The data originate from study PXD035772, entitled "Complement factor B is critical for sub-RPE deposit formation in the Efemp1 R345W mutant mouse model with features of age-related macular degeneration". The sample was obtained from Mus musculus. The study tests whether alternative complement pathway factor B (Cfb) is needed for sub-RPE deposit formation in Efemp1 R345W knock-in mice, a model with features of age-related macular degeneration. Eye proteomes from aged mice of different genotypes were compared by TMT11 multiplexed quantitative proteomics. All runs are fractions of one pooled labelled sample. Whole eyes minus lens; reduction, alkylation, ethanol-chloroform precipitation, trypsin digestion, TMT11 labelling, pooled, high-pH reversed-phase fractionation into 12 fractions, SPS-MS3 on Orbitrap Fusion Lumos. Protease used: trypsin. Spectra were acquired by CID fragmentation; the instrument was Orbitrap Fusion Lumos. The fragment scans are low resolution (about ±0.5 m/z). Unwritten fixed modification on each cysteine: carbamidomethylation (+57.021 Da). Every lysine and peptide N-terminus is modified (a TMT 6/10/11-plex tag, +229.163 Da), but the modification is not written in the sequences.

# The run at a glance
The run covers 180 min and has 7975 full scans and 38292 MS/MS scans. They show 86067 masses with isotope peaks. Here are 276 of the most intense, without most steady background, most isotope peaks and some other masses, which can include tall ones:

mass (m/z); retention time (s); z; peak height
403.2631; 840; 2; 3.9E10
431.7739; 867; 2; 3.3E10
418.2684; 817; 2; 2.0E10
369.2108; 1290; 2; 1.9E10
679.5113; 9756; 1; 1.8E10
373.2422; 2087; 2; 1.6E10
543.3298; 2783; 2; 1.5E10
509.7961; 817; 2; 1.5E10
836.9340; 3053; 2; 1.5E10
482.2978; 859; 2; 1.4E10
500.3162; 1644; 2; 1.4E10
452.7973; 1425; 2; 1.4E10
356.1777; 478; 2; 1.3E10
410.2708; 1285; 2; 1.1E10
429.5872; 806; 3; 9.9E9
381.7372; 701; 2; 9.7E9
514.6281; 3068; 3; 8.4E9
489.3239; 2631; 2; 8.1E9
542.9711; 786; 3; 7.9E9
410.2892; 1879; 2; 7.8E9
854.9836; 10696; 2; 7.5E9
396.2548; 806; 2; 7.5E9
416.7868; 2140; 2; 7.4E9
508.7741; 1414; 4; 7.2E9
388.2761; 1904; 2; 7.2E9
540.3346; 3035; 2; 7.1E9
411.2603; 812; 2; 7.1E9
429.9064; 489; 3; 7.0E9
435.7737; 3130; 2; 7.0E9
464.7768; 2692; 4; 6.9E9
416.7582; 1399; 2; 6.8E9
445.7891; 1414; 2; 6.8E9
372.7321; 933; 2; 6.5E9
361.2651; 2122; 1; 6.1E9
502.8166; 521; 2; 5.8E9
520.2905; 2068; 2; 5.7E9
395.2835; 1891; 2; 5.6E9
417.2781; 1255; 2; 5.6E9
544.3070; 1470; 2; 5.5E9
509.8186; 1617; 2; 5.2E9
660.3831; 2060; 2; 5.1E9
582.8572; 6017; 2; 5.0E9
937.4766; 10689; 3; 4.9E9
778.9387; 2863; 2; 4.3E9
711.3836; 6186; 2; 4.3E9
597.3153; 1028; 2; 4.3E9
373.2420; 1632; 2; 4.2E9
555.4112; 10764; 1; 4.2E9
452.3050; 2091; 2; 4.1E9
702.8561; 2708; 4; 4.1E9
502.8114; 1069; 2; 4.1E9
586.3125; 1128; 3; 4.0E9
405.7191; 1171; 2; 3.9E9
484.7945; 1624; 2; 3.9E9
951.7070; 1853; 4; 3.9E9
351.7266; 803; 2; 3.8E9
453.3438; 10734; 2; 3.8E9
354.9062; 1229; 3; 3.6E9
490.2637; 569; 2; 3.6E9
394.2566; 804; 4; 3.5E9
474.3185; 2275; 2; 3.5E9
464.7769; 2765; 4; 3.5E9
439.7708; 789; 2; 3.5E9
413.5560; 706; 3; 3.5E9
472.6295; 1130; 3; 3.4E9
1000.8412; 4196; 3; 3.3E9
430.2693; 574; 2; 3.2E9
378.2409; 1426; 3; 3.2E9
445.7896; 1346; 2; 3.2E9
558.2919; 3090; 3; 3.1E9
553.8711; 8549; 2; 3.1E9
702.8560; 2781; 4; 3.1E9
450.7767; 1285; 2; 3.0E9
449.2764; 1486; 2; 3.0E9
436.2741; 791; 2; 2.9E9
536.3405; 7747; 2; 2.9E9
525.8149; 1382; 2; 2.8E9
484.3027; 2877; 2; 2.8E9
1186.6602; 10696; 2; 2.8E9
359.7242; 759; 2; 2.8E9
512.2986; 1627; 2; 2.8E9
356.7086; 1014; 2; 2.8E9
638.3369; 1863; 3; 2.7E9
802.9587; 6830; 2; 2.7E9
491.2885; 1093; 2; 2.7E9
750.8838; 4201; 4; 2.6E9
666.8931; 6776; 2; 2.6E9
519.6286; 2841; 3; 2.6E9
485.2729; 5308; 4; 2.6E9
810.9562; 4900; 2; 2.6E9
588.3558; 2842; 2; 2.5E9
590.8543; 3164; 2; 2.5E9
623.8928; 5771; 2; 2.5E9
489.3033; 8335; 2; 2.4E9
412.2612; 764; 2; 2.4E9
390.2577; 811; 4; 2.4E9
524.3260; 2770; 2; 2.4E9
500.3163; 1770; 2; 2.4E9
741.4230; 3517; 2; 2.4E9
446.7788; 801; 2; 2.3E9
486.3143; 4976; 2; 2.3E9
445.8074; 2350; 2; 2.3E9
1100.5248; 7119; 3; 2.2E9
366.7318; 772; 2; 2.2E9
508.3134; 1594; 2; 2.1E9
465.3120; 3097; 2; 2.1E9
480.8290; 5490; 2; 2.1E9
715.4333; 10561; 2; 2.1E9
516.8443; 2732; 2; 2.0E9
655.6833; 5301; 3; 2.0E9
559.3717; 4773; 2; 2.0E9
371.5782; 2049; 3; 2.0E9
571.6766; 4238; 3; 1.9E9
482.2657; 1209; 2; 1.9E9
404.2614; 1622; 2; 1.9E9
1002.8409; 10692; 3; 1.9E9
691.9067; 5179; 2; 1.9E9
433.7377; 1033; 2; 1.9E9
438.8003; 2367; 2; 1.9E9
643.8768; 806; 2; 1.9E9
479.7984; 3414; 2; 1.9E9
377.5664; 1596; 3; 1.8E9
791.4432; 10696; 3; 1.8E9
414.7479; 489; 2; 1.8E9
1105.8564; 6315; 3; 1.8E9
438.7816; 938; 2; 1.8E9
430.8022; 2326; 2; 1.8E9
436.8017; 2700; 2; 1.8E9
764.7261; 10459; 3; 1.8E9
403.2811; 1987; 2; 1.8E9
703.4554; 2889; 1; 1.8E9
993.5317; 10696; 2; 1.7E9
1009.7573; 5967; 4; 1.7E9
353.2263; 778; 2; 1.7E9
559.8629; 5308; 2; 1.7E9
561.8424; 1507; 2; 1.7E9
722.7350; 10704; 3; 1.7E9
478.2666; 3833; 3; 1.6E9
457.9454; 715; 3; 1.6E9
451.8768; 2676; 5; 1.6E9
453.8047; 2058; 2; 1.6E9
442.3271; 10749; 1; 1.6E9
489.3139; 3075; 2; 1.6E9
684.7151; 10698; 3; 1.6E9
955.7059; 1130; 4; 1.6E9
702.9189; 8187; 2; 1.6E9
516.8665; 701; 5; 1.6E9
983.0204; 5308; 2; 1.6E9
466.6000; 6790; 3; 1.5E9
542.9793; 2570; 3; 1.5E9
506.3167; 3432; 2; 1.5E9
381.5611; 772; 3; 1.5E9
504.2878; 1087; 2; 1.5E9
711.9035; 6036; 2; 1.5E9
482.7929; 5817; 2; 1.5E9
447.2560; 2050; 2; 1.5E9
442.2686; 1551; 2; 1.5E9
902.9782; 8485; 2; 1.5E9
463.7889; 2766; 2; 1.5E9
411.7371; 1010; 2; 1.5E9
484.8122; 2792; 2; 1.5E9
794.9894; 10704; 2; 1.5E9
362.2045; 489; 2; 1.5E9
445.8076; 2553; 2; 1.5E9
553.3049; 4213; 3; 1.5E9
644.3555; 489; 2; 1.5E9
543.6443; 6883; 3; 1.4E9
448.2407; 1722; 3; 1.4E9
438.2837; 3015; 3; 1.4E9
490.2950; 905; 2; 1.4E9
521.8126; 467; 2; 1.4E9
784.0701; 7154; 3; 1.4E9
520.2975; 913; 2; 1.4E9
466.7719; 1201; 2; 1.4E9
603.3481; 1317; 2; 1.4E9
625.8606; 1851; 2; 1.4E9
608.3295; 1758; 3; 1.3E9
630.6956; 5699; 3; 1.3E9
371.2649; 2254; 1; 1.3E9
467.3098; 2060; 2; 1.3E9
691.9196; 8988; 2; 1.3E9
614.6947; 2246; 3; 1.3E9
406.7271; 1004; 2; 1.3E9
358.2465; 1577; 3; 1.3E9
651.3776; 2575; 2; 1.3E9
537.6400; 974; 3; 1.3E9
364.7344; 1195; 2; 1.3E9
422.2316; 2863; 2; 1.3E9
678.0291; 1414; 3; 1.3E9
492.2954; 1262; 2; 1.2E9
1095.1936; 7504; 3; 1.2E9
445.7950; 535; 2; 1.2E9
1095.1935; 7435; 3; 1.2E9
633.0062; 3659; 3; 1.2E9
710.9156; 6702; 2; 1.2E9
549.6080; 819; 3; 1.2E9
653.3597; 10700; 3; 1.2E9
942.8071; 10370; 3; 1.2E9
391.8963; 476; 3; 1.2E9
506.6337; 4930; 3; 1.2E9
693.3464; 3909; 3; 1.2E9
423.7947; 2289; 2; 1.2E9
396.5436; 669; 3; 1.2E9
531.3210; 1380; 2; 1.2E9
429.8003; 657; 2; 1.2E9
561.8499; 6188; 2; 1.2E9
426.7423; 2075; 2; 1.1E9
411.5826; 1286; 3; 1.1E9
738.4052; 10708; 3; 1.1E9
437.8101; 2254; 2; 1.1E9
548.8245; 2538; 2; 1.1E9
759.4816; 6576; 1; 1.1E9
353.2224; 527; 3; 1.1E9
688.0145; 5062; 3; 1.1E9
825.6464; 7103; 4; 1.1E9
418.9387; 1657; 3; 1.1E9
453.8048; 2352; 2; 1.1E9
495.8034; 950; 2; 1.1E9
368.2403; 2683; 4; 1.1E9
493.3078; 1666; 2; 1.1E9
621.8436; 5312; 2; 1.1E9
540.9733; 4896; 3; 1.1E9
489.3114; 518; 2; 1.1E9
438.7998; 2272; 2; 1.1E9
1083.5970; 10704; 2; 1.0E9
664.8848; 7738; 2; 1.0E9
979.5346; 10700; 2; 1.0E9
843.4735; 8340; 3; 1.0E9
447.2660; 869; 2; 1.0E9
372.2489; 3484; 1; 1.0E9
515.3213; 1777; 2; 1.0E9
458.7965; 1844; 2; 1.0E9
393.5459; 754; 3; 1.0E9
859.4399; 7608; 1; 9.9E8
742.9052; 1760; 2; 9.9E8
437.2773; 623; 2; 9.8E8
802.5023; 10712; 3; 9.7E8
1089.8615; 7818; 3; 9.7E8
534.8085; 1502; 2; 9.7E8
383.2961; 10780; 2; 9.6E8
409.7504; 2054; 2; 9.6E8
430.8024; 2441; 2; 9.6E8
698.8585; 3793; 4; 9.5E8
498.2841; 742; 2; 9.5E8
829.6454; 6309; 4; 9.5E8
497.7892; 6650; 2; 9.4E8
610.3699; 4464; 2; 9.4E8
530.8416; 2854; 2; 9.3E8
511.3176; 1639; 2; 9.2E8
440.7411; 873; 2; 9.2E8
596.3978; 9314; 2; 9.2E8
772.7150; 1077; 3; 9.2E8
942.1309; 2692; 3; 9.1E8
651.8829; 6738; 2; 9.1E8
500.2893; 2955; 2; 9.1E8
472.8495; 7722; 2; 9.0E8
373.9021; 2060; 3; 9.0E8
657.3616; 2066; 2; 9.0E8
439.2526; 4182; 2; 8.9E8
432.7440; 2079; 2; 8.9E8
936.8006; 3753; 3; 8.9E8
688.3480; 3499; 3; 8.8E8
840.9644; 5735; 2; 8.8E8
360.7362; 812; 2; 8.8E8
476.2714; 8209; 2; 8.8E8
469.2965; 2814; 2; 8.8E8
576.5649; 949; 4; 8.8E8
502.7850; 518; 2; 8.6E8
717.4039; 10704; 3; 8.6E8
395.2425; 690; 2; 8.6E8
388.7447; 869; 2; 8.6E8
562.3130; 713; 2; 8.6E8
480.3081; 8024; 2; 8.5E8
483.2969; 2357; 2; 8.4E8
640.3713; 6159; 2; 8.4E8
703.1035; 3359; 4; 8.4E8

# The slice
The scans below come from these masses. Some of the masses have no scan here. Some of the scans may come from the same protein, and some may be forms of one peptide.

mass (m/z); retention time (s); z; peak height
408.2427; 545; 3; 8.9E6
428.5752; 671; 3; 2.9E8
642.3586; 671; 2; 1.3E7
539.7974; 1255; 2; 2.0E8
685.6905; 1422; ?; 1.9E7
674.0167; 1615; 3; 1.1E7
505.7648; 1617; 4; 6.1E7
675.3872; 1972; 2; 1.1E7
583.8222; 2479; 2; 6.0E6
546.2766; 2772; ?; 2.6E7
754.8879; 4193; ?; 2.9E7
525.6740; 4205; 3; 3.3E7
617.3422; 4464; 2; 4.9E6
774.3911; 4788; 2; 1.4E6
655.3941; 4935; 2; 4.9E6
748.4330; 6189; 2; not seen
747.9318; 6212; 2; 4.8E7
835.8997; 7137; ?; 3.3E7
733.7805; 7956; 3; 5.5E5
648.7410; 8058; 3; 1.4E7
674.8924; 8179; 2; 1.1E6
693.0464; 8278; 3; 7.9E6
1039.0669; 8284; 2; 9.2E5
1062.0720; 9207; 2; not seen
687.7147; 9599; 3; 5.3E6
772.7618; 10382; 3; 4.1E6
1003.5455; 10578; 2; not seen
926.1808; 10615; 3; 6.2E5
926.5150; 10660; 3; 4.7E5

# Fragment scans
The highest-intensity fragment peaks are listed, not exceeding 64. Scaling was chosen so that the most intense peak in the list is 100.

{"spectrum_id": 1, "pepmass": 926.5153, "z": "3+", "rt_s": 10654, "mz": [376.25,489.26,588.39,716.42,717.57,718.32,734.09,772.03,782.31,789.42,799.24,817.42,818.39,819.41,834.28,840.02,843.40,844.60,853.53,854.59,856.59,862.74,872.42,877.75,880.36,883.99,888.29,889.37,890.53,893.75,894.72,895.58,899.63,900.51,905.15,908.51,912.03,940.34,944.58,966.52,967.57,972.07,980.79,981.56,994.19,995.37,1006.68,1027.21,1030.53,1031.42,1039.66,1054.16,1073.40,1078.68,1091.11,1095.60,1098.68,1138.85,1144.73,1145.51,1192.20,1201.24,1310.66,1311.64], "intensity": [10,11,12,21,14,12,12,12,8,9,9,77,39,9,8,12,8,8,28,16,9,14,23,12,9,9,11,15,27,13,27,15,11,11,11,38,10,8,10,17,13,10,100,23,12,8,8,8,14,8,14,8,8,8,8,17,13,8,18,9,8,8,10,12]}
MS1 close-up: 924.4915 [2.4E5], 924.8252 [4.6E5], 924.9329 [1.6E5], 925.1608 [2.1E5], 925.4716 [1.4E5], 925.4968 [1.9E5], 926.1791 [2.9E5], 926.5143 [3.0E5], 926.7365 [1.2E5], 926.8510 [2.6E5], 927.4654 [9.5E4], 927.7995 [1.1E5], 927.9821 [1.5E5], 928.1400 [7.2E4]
Annotated peaks:
* 376.25 = y1
* 489.26 = y2
* 588.39 = y3
* 716.42 = y4
* 853.53 = y5
* 966.52 = y6
* 734.09 = y10²⁺
* 840.02 = y12²⁺
* 883.99 = y13²⁺
* 980.79 = y15²⁺
* 817.42 = b5
* 1098.68 = b8
* 1310.66 = b10
* 856.59 = b13²⁺
* 1144.73 = b18²⁺
* 1201.24 = b19²⁺
* 782.31 = y11-H2O²⁺
* 1192.20 = b19-H2O²⁺
* 789.42 = a5
* 818.39 = b5 iso1
* 854.59 = y5 iso1
* 967.57 = y6 iso1
Proposed peptide: LCQSVPPSPDCQLVLHQVLK at M+1, 99%
From: Melanocyte protein PMEL (Pmel, Q60696)

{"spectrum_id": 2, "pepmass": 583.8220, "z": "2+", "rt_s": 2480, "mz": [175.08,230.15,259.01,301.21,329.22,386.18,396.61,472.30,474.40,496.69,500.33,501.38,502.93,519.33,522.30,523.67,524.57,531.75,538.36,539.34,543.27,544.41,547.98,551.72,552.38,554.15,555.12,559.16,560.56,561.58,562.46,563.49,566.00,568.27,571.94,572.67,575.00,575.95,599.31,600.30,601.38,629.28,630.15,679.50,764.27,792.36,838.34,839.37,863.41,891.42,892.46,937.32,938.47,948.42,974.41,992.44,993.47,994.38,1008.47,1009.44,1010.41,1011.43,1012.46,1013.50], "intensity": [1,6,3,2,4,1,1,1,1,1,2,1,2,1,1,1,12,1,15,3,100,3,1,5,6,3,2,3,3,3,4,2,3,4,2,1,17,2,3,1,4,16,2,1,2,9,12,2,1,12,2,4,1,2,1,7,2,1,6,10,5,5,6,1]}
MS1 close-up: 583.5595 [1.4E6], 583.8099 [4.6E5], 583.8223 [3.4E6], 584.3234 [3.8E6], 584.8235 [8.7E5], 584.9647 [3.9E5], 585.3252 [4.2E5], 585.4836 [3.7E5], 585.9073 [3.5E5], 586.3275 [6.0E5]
Annotated peaks:
* 538.36 = y4
* 838.34 = y7
* 329.22 = b1
* 629.28 = b4
* 792.36 = b5
* 891.42 = b6
* 992.44 = b7
* 259.01 = y2-NH3
* 301.21 = a1
* 601.38 = a4
* 575.00 = precursor-H2O²⁺
* 539.34 = y4 iso1
* 630.15 = b4 iso1
* 839.37 = y7 iso1
* 892.46 = b6 iso1
* 993.47 = b7 iso1
Proposed peptide: VGNEYVTR, 99%
From: Myosin, heavy chain 15 (Myh15, E9Q264)

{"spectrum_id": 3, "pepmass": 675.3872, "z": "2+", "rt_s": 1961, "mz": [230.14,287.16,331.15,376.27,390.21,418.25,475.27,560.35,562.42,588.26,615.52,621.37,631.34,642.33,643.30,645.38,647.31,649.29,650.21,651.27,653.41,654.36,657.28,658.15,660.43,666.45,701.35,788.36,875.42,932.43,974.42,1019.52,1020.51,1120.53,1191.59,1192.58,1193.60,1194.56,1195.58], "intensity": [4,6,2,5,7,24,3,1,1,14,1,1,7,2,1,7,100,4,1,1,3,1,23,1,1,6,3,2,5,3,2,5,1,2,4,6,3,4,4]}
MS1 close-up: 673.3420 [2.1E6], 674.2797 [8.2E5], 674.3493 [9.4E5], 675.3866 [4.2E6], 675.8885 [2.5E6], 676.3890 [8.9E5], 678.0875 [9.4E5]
Annotated peaks:
* 376.27 = y1
* 562.42 = y3
* 649.29 = y4
* 932.43 = y7
* 1019.52 = y8
* 331.15 = b1
* 418.25 = b2
* 701.35 = b5
* 788.36 = b6
* 974.42 = b8
* 631.34 = y4-H2O
* 390.21 = a2
* 666.45 = precursor-H2O²⁺
* 650.21 = y4 iso1
* 1020.51 = y8 iso1
Proposed peptide: TSGPESSVK, 99%
From: Pogo transposable element with ZNF domain (Pogz, Q8BZH4)

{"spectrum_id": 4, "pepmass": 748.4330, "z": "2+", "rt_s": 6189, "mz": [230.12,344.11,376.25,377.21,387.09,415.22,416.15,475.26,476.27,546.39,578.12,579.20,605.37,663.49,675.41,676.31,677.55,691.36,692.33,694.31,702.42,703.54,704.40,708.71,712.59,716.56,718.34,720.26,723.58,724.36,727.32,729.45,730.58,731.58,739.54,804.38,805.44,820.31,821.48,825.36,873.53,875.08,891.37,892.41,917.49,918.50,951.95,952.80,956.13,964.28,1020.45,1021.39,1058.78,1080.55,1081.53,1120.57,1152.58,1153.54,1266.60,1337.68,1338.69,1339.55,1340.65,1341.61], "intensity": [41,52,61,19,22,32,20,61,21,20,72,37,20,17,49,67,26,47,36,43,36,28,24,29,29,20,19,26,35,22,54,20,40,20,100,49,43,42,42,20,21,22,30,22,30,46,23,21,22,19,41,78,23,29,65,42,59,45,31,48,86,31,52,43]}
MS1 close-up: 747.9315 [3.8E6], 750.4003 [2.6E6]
Annotated peaks:
* 376.25 = y1
* 475.26 = y2
* 675.41 = y4
* 804.38 = y5
* 917.49 = y6
* 1080.55 = y7
* 344.11 = b1
* 415.22 = b2
* 578.12 = b3
* 691.36 = b4
* 820.31 = b5
* 891.37 = b6
* 1020.45 = b7
* 387.09 = a2
* 377.21 = y1 iso1
* 476.27 = y2 iso1
* 579.20 = b3 iso1
Proposed peptide: NAYIEAEVK at M+1, 99%
From: Myosin, heavy chain 15 (Myh15, E9Q264)

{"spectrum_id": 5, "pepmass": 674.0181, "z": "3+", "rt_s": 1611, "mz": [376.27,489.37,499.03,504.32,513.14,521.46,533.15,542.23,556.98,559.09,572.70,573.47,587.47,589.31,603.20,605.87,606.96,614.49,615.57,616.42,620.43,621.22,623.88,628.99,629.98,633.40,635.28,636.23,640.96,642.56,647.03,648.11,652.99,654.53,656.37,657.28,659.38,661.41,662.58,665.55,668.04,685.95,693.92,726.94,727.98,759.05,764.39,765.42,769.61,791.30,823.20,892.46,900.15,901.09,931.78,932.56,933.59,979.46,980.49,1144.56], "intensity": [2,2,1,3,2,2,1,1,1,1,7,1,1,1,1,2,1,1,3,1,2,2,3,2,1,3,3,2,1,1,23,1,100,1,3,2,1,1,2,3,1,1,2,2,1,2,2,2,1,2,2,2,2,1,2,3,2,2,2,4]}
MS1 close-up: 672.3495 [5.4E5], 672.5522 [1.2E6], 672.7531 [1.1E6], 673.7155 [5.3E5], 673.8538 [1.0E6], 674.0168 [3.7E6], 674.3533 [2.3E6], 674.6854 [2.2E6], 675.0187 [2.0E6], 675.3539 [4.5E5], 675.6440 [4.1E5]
Annotated peaks:
* 376.27 = y1
* 504.32 = y2
* 635.28 = y3
* 615.57 = y8²⁺
* 791.30 = b4
* 521.46 = b6²⁺
* 628.99 = b8²⁺
* 636.23 = y3 iso1
Proposed peptide: RM(ox)EELHSQEMQK, 90%
From: Splicing factor, proline- and glutamine-rich (Sfpq, Q8VIJ6)

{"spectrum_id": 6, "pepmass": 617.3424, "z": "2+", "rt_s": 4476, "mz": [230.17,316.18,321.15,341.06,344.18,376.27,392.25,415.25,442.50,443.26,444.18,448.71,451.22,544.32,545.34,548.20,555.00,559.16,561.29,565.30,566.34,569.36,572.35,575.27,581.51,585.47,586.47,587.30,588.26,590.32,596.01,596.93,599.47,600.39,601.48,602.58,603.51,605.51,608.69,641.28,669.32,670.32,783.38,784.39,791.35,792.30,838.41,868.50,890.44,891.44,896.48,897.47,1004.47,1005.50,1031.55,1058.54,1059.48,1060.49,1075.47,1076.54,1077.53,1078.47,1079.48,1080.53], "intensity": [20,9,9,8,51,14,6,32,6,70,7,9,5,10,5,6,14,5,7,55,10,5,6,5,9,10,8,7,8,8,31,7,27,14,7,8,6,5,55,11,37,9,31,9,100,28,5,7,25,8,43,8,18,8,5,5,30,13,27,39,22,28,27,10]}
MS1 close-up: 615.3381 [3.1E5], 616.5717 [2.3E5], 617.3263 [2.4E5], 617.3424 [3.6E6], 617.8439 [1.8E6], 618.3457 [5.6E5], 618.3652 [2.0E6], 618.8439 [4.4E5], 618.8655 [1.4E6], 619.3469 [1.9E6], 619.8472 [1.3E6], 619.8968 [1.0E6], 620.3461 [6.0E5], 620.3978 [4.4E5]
Annotated peaks:
* 451.22 = y3
* 565.30 = y4
* 791.35 = y6
* 890.44 = y7
* 344.18 = b1
* 443.26 = b2
* 669.32 = b4
* 783.38 = b5
* 896.48 = b6
* 1059.48 = b7
* 321.15 = y2-NH3
* 548.20 = y4-NH3
* 316.18 = a1
* 415.25 = a2
* 868.50 = a6
* 1031.55 = a7
* 608.69 = precursor-H2O²⁺
* 444.18 = b2 iso1
* 566.34 = y4 iso1
* 670.32 = b4 iso1
* 784.39 = b5 iso1
* 792.30 = y6 iso1
* 891.44 = y7 iso1
* 897.47 = b6 iso1
* 1060.49 = b7 iso1
Proposed peptide: NVPENLYR, 98%
From: Membrane-spanning 4-domains subfamily A member 4D (Ms4a4d, Q99N05)

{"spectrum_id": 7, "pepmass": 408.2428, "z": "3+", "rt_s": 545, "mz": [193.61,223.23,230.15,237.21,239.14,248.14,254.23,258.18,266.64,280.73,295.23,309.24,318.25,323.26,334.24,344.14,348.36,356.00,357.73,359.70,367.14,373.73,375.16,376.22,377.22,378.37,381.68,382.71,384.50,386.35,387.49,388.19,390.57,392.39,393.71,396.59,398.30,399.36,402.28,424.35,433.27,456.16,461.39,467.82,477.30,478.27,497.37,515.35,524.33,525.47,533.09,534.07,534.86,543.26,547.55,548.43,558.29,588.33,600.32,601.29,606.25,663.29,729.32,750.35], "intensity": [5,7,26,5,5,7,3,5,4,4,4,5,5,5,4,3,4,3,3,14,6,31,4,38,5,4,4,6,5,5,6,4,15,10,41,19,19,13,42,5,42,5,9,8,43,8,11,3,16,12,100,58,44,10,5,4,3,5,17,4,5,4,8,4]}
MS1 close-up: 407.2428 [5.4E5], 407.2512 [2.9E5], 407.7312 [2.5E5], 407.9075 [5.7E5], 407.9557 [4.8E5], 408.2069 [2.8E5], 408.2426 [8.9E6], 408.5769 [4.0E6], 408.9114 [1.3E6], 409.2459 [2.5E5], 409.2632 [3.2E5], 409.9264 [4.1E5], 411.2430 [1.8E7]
Annotated peaks:
* 376.22 = y1
* 477.30 = y2
* 606.25 = y3
* 663.29 = y4
* 750.35 = y5
* 386.35 = b1
* 373.73 = b5²⁺
* 543.26 = b3-NH3
* 402.28 = precursor-H2O³⁺
* 377.22 = y1 iso1
* 478.27 = y2 iso1
Proposed peptide: RSSGETK, 99%
From: DNA polymerase delta subunit 3 (Pold3, Q9EQ28)

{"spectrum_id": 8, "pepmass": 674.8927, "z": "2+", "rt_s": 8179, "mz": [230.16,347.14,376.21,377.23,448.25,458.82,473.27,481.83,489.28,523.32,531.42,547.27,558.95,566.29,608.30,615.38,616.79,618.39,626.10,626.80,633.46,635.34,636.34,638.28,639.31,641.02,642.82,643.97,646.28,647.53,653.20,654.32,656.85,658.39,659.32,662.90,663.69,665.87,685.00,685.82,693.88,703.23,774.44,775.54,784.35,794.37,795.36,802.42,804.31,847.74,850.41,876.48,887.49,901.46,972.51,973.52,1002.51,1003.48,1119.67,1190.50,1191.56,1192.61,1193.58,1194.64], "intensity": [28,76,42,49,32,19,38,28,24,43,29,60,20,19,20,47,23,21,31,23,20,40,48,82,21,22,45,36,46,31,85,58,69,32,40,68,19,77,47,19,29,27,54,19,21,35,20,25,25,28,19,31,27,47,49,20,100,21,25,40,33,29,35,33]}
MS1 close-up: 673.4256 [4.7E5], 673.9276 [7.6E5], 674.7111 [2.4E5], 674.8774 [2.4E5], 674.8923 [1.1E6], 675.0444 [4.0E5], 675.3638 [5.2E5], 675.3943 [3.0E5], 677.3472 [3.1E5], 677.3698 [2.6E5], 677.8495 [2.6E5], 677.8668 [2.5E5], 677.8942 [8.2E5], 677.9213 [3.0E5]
Annotated peaks:
* 347.14 = y3
* 703.23 = y6
* 802.42 = y7
* 901.46 = y8
* 972.51 = y9
* 377.23 = b1
* 448.25 = b2
* 547.27 = b3
* 646.28 = b4
* 774.44 = b5
* 887.49 = b6
* 1002.51 = b7
* 784.35 = y7-H2O
* 618.39 = a4
* 665.87 = precursor-H2O²⁺
* 775.54 = b5 iso1
* 973.52 = y9 iso1
* 1003.48 = b7 iso1
Proposed peptide: FAVVQIDTAR, 99%
From: 43 kDa receptor-associated protein of the synapse (Rapsn, P12672)

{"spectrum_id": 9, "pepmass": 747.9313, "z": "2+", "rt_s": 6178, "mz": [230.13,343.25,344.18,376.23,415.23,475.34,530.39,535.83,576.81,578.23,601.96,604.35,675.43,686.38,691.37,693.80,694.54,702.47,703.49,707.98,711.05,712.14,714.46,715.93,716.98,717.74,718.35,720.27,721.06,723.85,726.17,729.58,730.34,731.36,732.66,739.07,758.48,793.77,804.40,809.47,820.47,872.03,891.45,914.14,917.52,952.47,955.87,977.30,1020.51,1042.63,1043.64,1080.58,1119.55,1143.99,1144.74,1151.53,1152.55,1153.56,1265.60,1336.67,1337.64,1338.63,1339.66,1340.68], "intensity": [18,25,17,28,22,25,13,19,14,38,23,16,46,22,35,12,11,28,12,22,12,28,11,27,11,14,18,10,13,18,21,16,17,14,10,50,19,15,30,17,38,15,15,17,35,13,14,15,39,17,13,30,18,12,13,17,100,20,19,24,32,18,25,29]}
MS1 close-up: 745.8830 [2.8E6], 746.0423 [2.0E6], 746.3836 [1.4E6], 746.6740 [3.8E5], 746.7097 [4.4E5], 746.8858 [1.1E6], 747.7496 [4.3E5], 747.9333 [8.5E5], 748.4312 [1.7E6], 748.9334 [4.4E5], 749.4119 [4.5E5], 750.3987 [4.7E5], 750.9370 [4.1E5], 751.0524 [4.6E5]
Annotated peaks:
* 376.23 = y1
* 475.34 = y2
* 604.35 = y3
* 675.43 = y4
* 804.40 = y5
* 917.52 = y6
* 1080.58 = y7
* 1151.53 = y8
* 344.18 = b1
* 415.23 = b2
* 578.23 = b3
* 691.37 = b4
* 820.47 = b5
* 891.45 = b6
* 1020.51 = b7
* 1119.55 = b8
* 739.07 = precursor-H2O²⁺
Proposed peptide: NAYIEAEVK, 99%
From: Myosin, heavy chain 15 (Myh15, E9Q264)

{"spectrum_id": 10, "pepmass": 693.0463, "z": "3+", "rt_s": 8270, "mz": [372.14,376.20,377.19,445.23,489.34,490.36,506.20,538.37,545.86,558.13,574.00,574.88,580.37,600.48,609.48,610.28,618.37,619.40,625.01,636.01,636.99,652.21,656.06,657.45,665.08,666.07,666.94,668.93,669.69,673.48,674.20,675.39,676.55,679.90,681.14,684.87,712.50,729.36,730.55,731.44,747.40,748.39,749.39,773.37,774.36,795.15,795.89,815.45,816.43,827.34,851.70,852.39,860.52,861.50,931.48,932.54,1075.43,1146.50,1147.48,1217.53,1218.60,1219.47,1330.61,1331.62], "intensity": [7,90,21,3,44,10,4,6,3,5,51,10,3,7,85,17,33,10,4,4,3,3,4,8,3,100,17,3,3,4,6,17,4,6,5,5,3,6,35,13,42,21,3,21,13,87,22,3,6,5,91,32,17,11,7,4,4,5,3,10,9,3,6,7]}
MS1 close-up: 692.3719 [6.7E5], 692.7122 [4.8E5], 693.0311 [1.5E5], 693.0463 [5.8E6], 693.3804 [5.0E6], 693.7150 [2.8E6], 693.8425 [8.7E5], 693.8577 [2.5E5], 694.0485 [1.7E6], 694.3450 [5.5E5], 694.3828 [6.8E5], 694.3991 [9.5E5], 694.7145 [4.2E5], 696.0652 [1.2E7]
Annotated peaks:
* 376.20 = y1
* 489.34 = y2
* 618.37 = y3
* 747.40 = y4
* 860.52 = y5
* 931.48 = y6
* 506.20 = b2
* 674.20 = b4
* 773.37 = b5
* 1075.43 = b8
* 538.37 = b8²⁺
* 1146.50 = b9
* 574.00 = b9²⁺
* 1217.53 = b10
* 1330.61 = b11
* 666.07 = b11²⁺
* 730.55 = b12²⁺
* 795.15 = b13²⁺
* 851.70 = b14²⁺
* 609.48 = y9²⁺ or b10²⁺
* 490.36 = y2 iso1
* 619.40 = y3 iso1
* 748.39 = y4 iso1
* 774.36 = b5 iso1
* 861.50 = y5 iso1
* 932.54 = y6 iso1
* 1147.48 = b9 iso1
* 1218.60 = b10 iso1
Proposed peptide: M(ox)EPAVSSQAAIEELK, 99%
From: SH3 domain-containing kinase-binding protein 1 (Sh3kbp1, Q8R550)

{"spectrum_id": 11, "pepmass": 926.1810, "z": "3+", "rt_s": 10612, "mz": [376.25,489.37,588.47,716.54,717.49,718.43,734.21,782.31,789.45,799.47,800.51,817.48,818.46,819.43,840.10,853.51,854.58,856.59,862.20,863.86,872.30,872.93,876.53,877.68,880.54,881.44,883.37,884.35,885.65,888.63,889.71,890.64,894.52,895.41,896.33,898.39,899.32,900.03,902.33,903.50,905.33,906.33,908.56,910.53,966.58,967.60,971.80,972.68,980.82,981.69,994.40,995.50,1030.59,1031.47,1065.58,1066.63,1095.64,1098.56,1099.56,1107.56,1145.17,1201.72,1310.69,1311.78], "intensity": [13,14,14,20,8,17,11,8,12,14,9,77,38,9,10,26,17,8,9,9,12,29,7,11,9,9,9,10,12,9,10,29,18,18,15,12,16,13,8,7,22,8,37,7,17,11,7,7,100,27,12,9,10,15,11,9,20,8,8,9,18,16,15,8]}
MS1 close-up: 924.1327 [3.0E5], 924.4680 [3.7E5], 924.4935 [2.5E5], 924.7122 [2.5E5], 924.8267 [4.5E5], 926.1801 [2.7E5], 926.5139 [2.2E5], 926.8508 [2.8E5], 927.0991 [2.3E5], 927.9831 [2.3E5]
Annotated peaks:
* 376.25 = y1
* 489.37 = y2
* 588.47 = y3
* 716.54 = y4
* 853.51 = y5
* 966.58 = y6
* 734.21 = y10²⁺
* 840.10 = y12²⁺
* 980.82 = y15²⁺
* 718.43 = b4
* 817.48 = b5
* 1098.56 = b8
* 1310.69 = b10
* 856.59 = b13²⁺
* 971.80 = y15-H2O²⁺
* 799.47 = b5-H2O
* 789.45 = a5
* 717.49 = y4 iso1
* 800.51 = b5-H2O iso1
* 818.46 = b5 iso1
* 854.58 = y5 iso1
* 967.60 = y6 iso1
* 1311.78 = b10 iso1
Proposed peptide: LCQSVPPSPDCQLVLHQVLK, 99%
From: Melanocyte protein PMEL (Pmel, Q60696)

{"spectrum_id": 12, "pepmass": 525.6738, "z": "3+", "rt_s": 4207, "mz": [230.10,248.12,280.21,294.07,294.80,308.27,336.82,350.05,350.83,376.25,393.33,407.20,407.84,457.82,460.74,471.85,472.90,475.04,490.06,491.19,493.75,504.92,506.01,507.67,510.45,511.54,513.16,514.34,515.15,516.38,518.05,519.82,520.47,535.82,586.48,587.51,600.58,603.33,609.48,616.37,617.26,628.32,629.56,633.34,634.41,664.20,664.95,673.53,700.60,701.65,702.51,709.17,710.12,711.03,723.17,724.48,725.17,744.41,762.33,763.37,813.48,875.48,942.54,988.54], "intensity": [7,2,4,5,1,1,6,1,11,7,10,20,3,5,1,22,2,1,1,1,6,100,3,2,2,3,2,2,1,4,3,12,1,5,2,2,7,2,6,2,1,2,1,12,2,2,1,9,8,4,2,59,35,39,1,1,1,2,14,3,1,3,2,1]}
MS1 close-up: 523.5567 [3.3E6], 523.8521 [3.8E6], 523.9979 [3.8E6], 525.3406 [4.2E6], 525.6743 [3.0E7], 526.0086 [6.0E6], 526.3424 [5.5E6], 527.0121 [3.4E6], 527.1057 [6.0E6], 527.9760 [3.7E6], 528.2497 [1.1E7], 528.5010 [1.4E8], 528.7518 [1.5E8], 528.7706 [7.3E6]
Annotated peaks:
* 376.25 = y1
* 504.92 = y2
* 633.34 = y3
* 762.33 = y4
* 875.48 = y5
* 587.51 = b1
* 700.60 = b2
* 350.83 = b2²⁺
* 407.20 = b3²⁺
* 471.85 = b4²⁺
* 535.82 = b5²⁺
* 600.58 = b6²⁺
* 744.41 = y4-H2O
* 519.82 = precursor-H2O³⁺
* 506.01 = y2 iso1
* 634.41 = y3 iso1
* 701.65 = b2 iso1
* 763.37 = y4 iso1
Proposed peptide: KLIEQEK, 85%; or anything else, 15%
From: Myosin, heavy chain 15 (Myh15, E9Q264) (or a close relative)

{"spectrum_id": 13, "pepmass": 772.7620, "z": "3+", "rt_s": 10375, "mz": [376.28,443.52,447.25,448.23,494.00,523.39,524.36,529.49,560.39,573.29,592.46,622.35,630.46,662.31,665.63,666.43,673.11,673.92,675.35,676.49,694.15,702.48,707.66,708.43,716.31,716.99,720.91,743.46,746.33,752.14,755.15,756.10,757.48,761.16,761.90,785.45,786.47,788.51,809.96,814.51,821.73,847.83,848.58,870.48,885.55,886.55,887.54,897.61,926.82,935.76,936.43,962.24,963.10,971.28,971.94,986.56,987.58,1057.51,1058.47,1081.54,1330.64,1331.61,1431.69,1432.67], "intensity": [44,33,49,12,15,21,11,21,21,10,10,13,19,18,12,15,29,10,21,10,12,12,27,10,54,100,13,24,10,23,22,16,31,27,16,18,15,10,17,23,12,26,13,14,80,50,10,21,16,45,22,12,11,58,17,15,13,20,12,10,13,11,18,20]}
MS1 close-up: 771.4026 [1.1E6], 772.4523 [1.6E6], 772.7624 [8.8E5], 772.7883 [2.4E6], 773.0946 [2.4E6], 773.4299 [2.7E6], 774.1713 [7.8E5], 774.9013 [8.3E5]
Annotated peaks:
* 376.28 = y1
* 447.25 = y2
* 560.39 = y3
* 675.35 = y4
* 788.51 = y5
* 885.55 = y6
* 443.52 = y6²⁺
* 986.56 = y7
* 494.00 = y7²⁺
* 752.14 = y12²⁺
* 743.46 = b5
* 814.51 = b6
* 1057.51 = b8
* 573.29 = b9²⁺
* 1330.64 = b11
* 1431.69 = b12
* 716.31 = b12²⁺
* 821.73 = b14²⁺
* 935.76 = b16²⁺
* 971.28 = b17²⁺
* 592.46 = b10-H2O²⁺
* 962.24 = b17-H2O²⁺
* 630.46 = y10²⁺ or b4
* 448.23 = y2 iso1
* 676.49 = y4 iso1
* 886.55 = y6 iso1
* 1058.47 = b8 iso1
* 1331.61 = b11 iso1
* 1432.67 = b12 iso1
Proposed peptide: ASIEIANESGETPLDIAK, 99%
From: Arf-GAP with SH3 domain, ANK repeat and PH domain-containing protein 2 (Asap2, Q7SIG6)

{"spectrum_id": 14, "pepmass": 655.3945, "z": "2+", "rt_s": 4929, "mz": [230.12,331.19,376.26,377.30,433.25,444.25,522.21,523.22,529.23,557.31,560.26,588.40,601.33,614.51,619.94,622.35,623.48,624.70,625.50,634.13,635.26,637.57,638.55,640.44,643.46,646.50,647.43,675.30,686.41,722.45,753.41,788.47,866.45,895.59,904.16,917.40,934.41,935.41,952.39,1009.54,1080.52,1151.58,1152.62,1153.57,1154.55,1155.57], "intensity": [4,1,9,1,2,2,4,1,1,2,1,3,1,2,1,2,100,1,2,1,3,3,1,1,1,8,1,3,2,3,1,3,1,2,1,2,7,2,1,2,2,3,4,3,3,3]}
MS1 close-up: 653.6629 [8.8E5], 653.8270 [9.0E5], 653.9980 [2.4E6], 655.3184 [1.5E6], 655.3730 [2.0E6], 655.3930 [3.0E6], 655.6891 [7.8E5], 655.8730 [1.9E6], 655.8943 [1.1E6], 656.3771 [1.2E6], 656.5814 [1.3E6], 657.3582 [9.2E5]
Annotated peaks:
* 376.26 = y1
* 934.41 = b6
* 646.50 = precursor-H2O²⁺
* 377.30 = y1 iso1
* 935.41 = b6 iso1
Proposed peptide: TIIETM(ox)K, 90%
From: SH3 domain-containing kinase-binding protein 1 (Sh3kbp1, Q8R550)

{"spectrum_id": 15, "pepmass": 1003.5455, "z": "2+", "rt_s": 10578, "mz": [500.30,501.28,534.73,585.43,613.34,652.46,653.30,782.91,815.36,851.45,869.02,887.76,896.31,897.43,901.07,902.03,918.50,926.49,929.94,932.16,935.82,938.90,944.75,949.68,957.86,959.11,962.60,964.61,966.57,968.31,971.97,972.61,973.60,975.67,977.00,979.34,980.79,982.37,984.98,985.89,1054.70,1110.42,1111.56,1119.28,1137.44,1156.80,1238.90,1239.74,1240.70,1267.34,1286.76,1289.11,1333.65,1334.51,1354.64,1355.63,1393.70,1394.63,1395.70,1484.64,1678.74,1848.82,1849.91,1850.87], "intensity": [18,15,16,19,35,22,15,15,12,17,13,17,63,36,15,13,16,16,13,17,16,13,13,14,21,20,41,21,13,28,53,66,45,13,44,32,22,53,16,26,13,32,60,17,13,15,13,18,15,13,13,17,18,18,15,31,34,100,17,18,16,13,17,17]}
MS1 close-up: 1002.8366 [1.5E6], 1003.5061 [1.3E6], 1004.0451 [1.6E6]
Annotated peaks:
* 652.46 = y3
* 896.31 = y5
* 1110.42 = y7
* 1393.70 = y10
* 500.30 = b3
* 613.34 = b4
* 1239.74 = b10
* 1354.64 = b11
* 585.43 = a4
* 897.43 = y5 iso1
* 1240.70 = b10 iso1
Proposed peptide: VGNLPADITEDEFK, 35%; or anything else, 65%
From: Splicing factor, proline- and glutamine-rich (Sfpq, Q8VIJ6), if the peptide is right

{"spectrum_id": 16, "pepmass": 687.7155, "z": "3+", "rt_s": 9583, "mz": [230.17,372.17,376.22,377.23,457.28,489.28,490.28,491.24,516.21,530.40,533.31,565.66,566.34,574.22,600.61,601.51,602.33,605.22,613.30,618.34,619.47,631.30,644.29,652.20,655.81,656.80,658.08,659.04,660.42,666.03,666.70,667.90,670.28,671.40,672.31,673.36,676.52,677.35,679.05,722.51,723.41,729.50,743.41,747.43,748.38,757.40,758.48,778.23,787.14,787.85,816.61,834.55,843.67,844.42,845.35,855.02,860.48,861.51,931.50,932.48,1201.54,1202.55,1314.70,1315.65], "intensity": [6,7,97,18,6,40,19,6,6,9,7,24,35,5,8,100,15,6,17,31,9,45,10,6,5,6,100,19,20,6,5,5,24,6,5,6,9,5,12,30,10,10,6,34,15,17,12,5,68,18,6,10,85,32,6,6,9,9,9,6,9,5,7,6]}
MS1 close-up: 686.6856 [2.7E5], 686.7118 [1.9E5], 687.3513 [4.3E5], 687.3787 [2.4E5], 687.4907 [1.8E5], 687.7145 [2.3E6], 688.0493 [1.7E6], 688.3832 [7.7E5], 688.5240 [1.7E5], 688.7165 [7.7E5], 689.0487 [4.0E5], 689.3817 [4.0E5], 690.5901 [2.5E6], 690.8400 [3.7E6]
Compared with scan 10, the neutral mass is about 15.99 Da lighter. The peaks in common include that scan's y1, y2, y3, y4, y5 and y6. Moved by the same mass, divided by the ion's charge: that scan's b5 to 757.40, b8²⁺ to 530.40, b10 to 1201.54, b11 to 1314.70, b11²⁺ to 658.08.
Annotated peaks:
* 376.22 = y1
* 489.28 = y2
* 618.34 = y3
* 747.43 = y4
* 860.48 = y5
* 931.50 = y6
* 757.40 = b5
* 844.42 = b6
* 530.40 = b8²⁺
* 1201.54 = b10
* 601.51 = b10²⁺
* 1314.70 = b11
* 658.08 = b11²⁺
* 722.51 = b12²⁺
* 787.14 = b13²⁺
* 843.67 = b14²⁺
* 834.55 = b14-H2O²⁺
* 565.66 = b9²⁺ or y8²⁺
* 644.29 = y10-NH3²⁺ or y10-H2O²⁺
* 377.23 = y1 iso1
* 619.47 = y3 iso1
* 748.38 = y4 iso1
* 845.35 = b6 iso1
* 932.48 = y6 iso1
* 1202.55 = b10 iso1
* 1315.65 = b11 iso1
Proposed peptide: MEPAVSSQAAIEELK, 99%
From: SH3 domain-containing kinase-binding protein 1 (Sh3kbp1, Q8R550)

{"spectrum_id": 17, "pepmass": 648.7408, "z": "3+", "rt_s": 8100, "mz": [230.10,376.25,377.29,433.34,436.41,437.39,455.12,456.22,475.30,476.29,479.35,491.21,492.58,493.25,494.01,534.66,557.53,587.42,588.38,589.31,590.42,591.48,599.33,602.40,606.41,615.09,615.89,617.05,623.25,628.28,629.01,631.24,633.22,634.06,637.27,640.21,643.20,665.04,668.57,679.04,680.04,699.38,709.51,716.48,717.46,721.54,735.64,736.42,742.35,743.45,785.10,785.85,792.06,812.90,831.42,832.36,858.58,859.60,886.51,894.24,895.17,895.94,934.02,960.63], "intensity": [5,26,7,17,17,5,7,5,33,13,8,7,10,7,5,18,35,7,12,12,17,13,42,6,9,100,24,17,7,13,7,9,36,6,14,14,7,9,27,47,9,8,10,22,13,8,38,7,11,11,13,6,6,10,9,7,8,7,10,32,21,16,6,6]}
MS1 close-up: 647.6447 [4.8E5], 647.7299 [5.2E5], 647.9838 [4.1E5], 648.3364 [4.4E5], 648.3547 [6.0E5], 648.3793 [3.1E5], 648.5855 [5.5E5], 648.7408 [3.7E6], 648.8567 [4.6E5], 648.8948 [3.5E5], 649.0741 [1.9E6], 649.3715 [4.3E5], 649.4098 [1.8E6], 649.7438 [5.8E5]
Annotated peaks:
* 376.25 = y1
* 475.30 = y2
* 588.38 = y3
* 716.48 = y4
* 831.42 = y5
* 960.63 = y6
* 587.42 = b1
* 436.41 = b4²⁺
* 557.53 = b6²⁺
* 615.09 = b7²⁺
* 679.04 = b8²⁺
* 735.64 = b9²⁺
* 785.10 = b10²⁺
* 699.38 = y4-NH3
* 377.29 = y1 iso1
* 476.29 = y2 iso1
* 717.46 = y4 iso1
Proposed peptide: KLGNLEDQIVK, 99%
From: Myosin, heavy chain 15 (Myh15, E9Q264)

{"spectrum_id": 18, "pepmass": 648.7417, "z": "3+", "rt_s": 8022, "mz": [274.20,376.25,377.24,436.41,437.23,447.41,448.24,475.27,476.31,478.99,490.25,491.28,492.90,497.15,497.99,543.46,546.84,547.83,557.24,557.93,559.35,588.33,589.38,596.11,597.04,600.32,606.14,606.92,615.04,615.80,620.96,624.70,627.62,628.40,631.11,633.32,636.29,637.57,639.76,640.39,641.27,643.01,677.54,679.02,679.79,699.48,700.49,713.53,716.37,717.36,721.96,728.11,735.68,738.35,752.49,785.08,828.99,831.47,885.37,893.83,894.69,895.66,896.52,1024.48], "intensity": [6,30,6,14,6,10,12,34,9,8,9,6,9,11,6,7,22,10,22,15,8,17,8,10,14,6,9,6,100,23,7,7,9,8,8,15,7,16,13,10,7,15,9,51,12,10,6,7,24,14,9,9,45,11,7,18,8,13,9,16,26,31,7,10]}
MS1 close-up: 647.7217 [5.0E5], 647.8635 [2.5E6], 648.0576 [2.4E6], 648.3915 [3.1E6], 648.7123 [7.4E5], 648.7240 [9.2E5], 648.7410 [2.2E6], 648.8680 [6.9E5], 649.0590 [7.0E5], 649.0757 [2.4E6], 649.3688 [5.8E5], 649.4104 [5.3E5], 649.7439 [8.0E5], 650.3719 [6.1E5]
Same precursor as scan 17. Recurring here: scan 17's b8²⁺, b9²⁺, b10²⁺, y1, y2, y3, y4 and y5.
Annotated peaks:
* 376.25 = y1
* 475.27 = y2
* 588.33 = y3
* 716.37 = y4
* 831.47 = y5
* 700.49 = b2
* 436.41 = b4²⁺
* 492.90 = b5²⁺
* 557.24 = b6²⁺
* 615.04 = b7²⁺
* 679.02 = b8²⁺
* 735.68 = b9²⁺
* 785.08 = b10²⁺
* 559.35 = a1
* 643.01 = precursor-H2O³⁺
* 377.24 = y1 iso1
* 476.31 = y2 iso1
* 589.38 = y3 iso1
* 717.36 = y4 iso1
Proposed peptide: KLGNLEDQIVK, 99%
From: Myosin, heavy chain 15 (Myh15, E9Q264)

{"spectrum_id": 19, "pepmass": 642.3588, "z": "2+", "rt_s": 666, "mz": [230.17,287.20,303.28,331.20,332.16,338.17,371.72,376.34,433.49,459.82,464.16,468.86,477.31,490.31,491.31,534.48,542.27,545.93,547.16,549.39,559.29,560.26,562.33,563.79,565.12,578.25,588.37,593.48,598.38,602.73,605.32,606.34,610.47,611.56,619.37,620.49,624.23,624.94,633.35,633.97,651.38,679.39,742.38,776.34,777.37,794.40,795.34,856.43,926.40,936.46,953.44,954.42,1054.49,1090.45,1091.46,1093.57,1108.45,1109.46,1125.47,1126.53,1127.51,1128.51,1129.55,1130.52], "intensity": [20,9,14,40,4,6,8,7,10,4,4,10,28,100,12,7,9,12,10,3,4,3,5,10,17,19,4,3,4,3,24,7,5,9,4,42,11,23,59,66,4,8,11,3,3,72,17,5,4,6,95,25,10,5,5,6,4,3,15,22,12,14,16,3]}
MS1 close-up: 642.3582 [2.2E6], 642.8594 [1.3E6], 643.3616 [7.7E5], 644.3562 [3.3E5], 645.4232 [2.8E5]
Annotated peaks:
* 376.34 = y1
* 490.31 = y3
* 605.32 = y4
* 742.38 = y5
* 371.72 = y5²⁺
* 856.43 = y6
* 953.44 = y7
* 477.31 = y7²⁺
* 331.20 = b1
* 542.27 = b3
* 679.39 = b4
* 794.40 = b5
* 588.37 = y4-NH3
* 936.46 = y7-NH3
* 776.34 = b5-H2O
* 651.38 = a4
* 303.28 = a1 or y4²⁺
* 633.35 = precursor-H2O²⁺
* 491.31 = y3 iso1
* 606.34 = y4 iso1
* 795.34 = b5 iso1
* 954.42 = y7 iso1
Proposed peptide: TPNHDGGK, 99%
From: Neural cell adhesion molecule 1 (Ncam1, P13595)

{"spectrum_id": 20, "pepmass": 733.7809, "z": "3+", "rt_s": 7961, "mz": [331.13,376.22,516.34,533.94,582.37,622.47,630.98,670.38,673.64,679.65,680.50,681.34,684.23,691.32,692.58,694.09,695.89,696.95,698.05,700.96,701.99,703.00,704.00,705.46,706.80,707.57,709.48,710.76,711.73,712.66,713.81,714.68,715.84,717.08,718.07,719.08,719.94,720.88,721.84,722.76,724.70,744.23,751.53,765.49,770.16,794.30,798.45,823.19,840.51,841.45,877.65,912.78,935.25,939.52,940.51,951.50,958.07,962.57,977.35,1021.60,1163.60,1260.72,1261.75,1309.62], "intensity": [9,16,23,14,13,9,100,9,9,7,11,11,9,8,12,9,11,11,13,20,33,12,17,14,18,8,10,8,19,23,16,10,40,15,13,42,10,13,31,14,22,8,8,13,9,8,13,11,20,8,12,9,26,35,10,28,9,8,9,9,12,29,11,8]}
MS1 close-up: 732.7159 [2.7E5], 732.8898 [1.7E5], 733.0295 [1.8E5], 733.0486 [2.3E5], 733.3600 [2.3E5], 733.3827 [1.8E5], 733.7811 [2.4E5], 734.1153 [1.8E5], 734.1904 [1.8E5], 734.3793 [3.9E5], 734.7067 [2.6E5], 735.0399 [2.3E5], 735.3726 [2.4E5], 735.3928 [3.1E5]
Annotated peaks:
* 376.22 = y1
* 533.94 = y8²⁺
* 1163.60 = y9
* 582.37 = y9²⁺
* 1260.72 = y10
* 630.98 = y10²⁺
* 680.50 = y11²⁺
* 765.49 = y13²⁺
* 935.25 = y16²⁺
* 331.13 = b1
* 670.38 = b4
* 840.51 = b6
* 939.52 = b7
* 912.78 = b16²⁺
* 1309.62 = b11-H2O
* 841.45 = b6 iso1
* 940.51 = b7 iso1
* 1261.75 = y10 iso1
Proposed peptide: TPELGIVPPPPTARPAK, 90%
From: DENN domain-containing protein 1A (Dennd1a, Q8K382)

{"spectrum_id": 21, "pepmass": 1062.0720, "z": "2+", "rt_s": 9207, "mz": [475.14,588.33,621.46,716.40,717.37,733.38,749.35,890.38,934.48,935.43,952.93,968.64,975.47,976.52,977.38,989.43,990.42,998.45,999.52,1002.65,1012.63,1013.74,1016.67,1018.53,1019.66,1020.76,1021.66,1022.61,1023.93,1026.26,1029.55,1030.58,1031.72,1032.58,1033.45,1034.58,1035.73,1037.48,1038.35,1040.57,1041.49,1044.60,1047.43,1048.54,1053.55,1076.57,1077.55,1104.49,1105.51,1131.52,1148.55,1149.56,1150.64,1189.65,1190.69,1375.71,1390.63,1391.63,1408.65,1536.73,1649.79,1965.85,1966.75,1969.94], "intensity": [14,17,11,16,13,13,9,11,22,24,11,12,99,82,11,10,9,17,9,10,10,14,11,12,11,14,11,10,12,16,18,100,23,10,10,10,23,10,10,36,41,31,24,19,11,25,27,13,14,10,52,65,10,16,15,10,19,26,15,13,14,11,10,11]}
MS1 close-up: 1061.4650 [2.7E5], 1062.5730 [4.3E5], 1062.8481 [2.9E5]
Annotated peaks:
* 621.46 = y4
* 749.35 = y5
* 975.47 = y7
* 1076.57 = y8
* 1189.65 = y9
* 475.14 = b3
* 588.33 = b4
* 716.40 = b5
* 934.48 = b6
* 1047.43 = b7
* 1148.55 = b8
* 1029.55 = b7-H2O
* 1030.58 = b7-NH3
* 1131.52 = b8-NH3
* 1031.72 = b7-NH3 iso1
* 1048.54 = b7 iso1
* 1190.69 = y9 iso1
Proposed peptide: SSALQW(diox)LTPEQTSGK, 90%
From: Leukotriene A-4 hydrolase (Lta4h, P24527)

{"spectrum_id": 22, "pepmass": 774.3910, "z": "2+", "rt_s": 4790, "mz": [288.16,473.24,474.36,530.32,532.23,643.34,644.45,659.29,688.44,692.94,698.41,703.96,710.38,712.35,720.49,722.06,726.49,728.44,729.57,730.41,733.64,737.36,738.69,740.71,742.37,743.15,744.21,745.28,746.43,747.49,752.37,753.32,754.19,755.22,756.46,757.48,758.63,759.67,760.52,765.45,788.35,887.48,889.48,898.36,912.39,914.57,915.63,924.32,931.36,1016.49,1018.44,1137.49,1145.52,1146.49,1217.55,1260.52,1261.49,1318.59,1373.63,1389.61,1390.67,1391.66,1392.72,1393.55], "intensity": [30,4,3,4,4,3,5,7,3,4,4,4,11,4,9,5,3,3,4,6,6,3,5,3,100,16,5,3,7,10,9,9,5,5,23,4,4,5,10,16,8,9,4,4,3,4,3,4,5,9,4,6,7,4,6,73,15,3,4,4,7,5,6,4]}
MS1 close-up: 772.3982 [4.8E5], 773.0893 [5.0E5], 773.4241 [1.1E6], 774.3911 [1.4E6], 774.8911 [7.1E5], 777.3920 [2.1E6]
Annotated peaks:
* 288.16 = y2
* 532.23 = y4
* 889.48 = y7
* 1018.44 = y8
* 1217.55 = y10
* 530.32 = b3
* 659.29 = b4
* 788.35 = b5
* 887.48 = b6
* 1016.49 = b7
* 1145.52 = b8
* 1260.52 = b9
* 1373.63 = b10
* 643.34 = y5-H2O
* 742.37 = y6-H2O
* 765.45 = precursor-H2O²⁺
* 1261.49 = b9 iso1
Proposed peptide: TAQEEVEEDLR, 99%
From: Putative ATP-dependent RNA helicase DHX57 (Dhx57, Q6P5D3)

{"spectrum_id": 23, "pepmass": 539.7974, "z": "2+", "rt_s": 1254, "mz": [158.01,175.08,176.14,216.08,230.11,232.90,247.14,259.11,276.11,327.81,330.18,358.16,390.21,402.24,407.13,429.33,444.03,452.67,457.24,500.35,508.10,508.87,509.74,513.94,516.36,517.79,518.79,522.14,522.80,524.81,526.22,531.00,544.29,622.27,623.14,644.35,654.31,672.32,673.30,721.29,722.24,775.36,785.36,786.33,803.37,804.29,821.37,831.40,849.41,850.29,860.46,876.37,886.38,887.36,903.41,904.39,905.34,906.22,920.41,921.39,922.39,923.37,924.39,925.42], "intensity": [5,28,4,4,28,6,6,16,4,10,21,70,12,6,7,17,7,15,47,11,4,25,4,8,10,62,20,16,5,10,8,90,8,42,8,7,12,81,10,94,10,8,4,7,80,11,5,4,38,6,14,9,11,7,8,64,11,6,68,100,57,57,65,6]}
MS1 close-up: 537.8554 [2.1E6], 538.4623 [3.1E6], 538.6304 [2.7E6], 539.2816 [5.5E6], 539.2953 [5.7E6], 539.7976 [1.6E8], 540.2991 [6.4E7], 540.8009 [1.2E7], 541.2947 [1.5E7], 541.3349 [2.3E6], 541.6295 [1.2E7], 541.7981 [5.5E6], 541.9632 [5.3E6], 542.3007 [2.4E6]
Annotated peaks:
* 175.08 = y1
* 276.11 = y2
* 407.13 = y3
* 622.27 = y5
* 721.29 = y6
* 358.16 = b1
* 457.24 = b2
* 544.29 = b3
* 672.32 = b4
* 803.37 = b5
* 904.39 = b6
* 158.01 = y1-NH3
* 390.21 = y3-NH3
* 526.22 = b3-H2O
* 654.31 = b4-H2O
* 785.36 = b5-H2O
* 786.33 = b5-NH3
* 886.38 = b6-H2O
* 330.18 = a1
* 429.33 = a2
* 516.36 = a3
* 644.35 = a4
* 775.36 = a5
* 259.11 = y2-NH3 or y4-H2O²⁺
* 531.00 = precursor-H2O²⁺
* 623.14 = y5 iso1
* 673.30 = b4 iso1
* 722.24 = y6 iso1
* 804.29 = b5 iso1
* 905.34 = b6 iso1
Proposed peptide: QVSQMTR, 99%
From: Myosin, heavy chain 15 (Myh15, E9Q264)

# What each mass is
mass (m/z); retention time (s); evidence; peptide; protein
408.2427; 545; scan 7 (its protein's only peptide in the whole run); RSSGETK; Pold3 (rests on one peptide)
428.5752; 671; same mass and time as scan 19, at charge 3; TPNHDGGK; Ncam1
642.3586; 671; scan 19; TPNHDGGK; Ncam1
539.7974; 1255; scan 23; QVSQMTR; Myh15
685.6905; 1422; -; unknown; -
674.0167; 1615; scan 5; RM(ox)EELHSQEMQK; Sfpq
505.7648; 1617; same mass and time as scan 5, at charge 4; RM(ox)EELHSQEMQK; Sfpq
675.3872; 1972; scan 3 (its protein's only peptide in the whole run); TSGPESSVK; Pogz (rests on one peptide)
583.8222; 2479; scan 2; VGNEYVTR; Myh15
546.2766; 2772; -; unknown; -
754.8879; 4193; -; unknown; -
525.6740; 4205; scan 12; KLIEQEK; Myh15 (or a close relative)
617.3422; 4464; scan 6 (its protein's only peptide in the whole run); NVPENLYR; Ms4a4d (rests on one peptide)
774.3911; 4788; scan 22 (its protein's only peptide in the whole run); TAQEEVEEDLR; Dhx57 (rests on one peptide)
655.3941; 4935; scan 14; TIIETM(ox)K; Sh3kbp1
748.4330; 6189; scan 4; NAYIEAEVK at M+1; Myh15
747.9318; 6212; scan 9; NAYIEAEVK; Myh15
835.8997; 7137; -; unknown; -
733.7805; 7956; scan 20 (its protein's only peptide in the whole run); TPELGIVPPPPTARPAK; Dennd1a (rests on one peptide)
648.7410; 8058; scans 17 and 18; KLGNLEDQIVK; Myh15
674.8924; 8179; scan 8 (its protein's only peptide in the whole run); FAVVQIDTAR; Rapsn (rests on one peptide)
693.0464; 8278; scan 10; M(ox)EPAVSSQAAIEELK; Sh3kbp1
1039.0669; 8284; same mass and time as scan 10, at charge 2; M(ox)EPAVSSQAAIEELK; Sh3kbp1
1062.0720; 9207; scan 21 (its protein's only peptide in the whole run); SSALQW(diox)LTPEQTSGK; Lta4h (rests on one peptide)
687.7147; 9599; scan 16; MEPAVSSQAAIEELK; Sh3kbp1
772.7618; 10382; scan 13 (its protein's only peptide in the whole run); ASIEIANESGETPLDIAK; Asap2 (rests on one peptide)
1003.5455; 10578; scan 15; VGNLPADITEDEFK (only a guess); Sfpq, if the peptide is right
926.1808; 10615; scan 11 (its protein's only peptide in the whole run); LCQSVPPSPDCQLVLHQVLK; Pmel (rests on one peptide)
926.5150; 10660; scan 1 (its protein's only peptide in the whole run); LCQSVPPSPDCQLVLHQVLK at M+1; Pmel (rests on one peptide)

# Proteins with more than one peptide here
- Scans 2, 4, 9, 12, 17, 18 and 23: 5 peptides of Myosin, heavy chain 15 (Myh15, E9Q264). These scans cover residues 40-48, 204-214, 397-404, 1522-1528 and 1626-1632 of its 1925 residues. 1 of the peptides could also come from a close relative.
- Scans 10, 14 and 16: 2 peptides of SH3 domain-containing kinase-binding protein 1 (Sh3kbp1, Q8R550). These scans cover residues 643-657 and 665-671 of its 709 residues.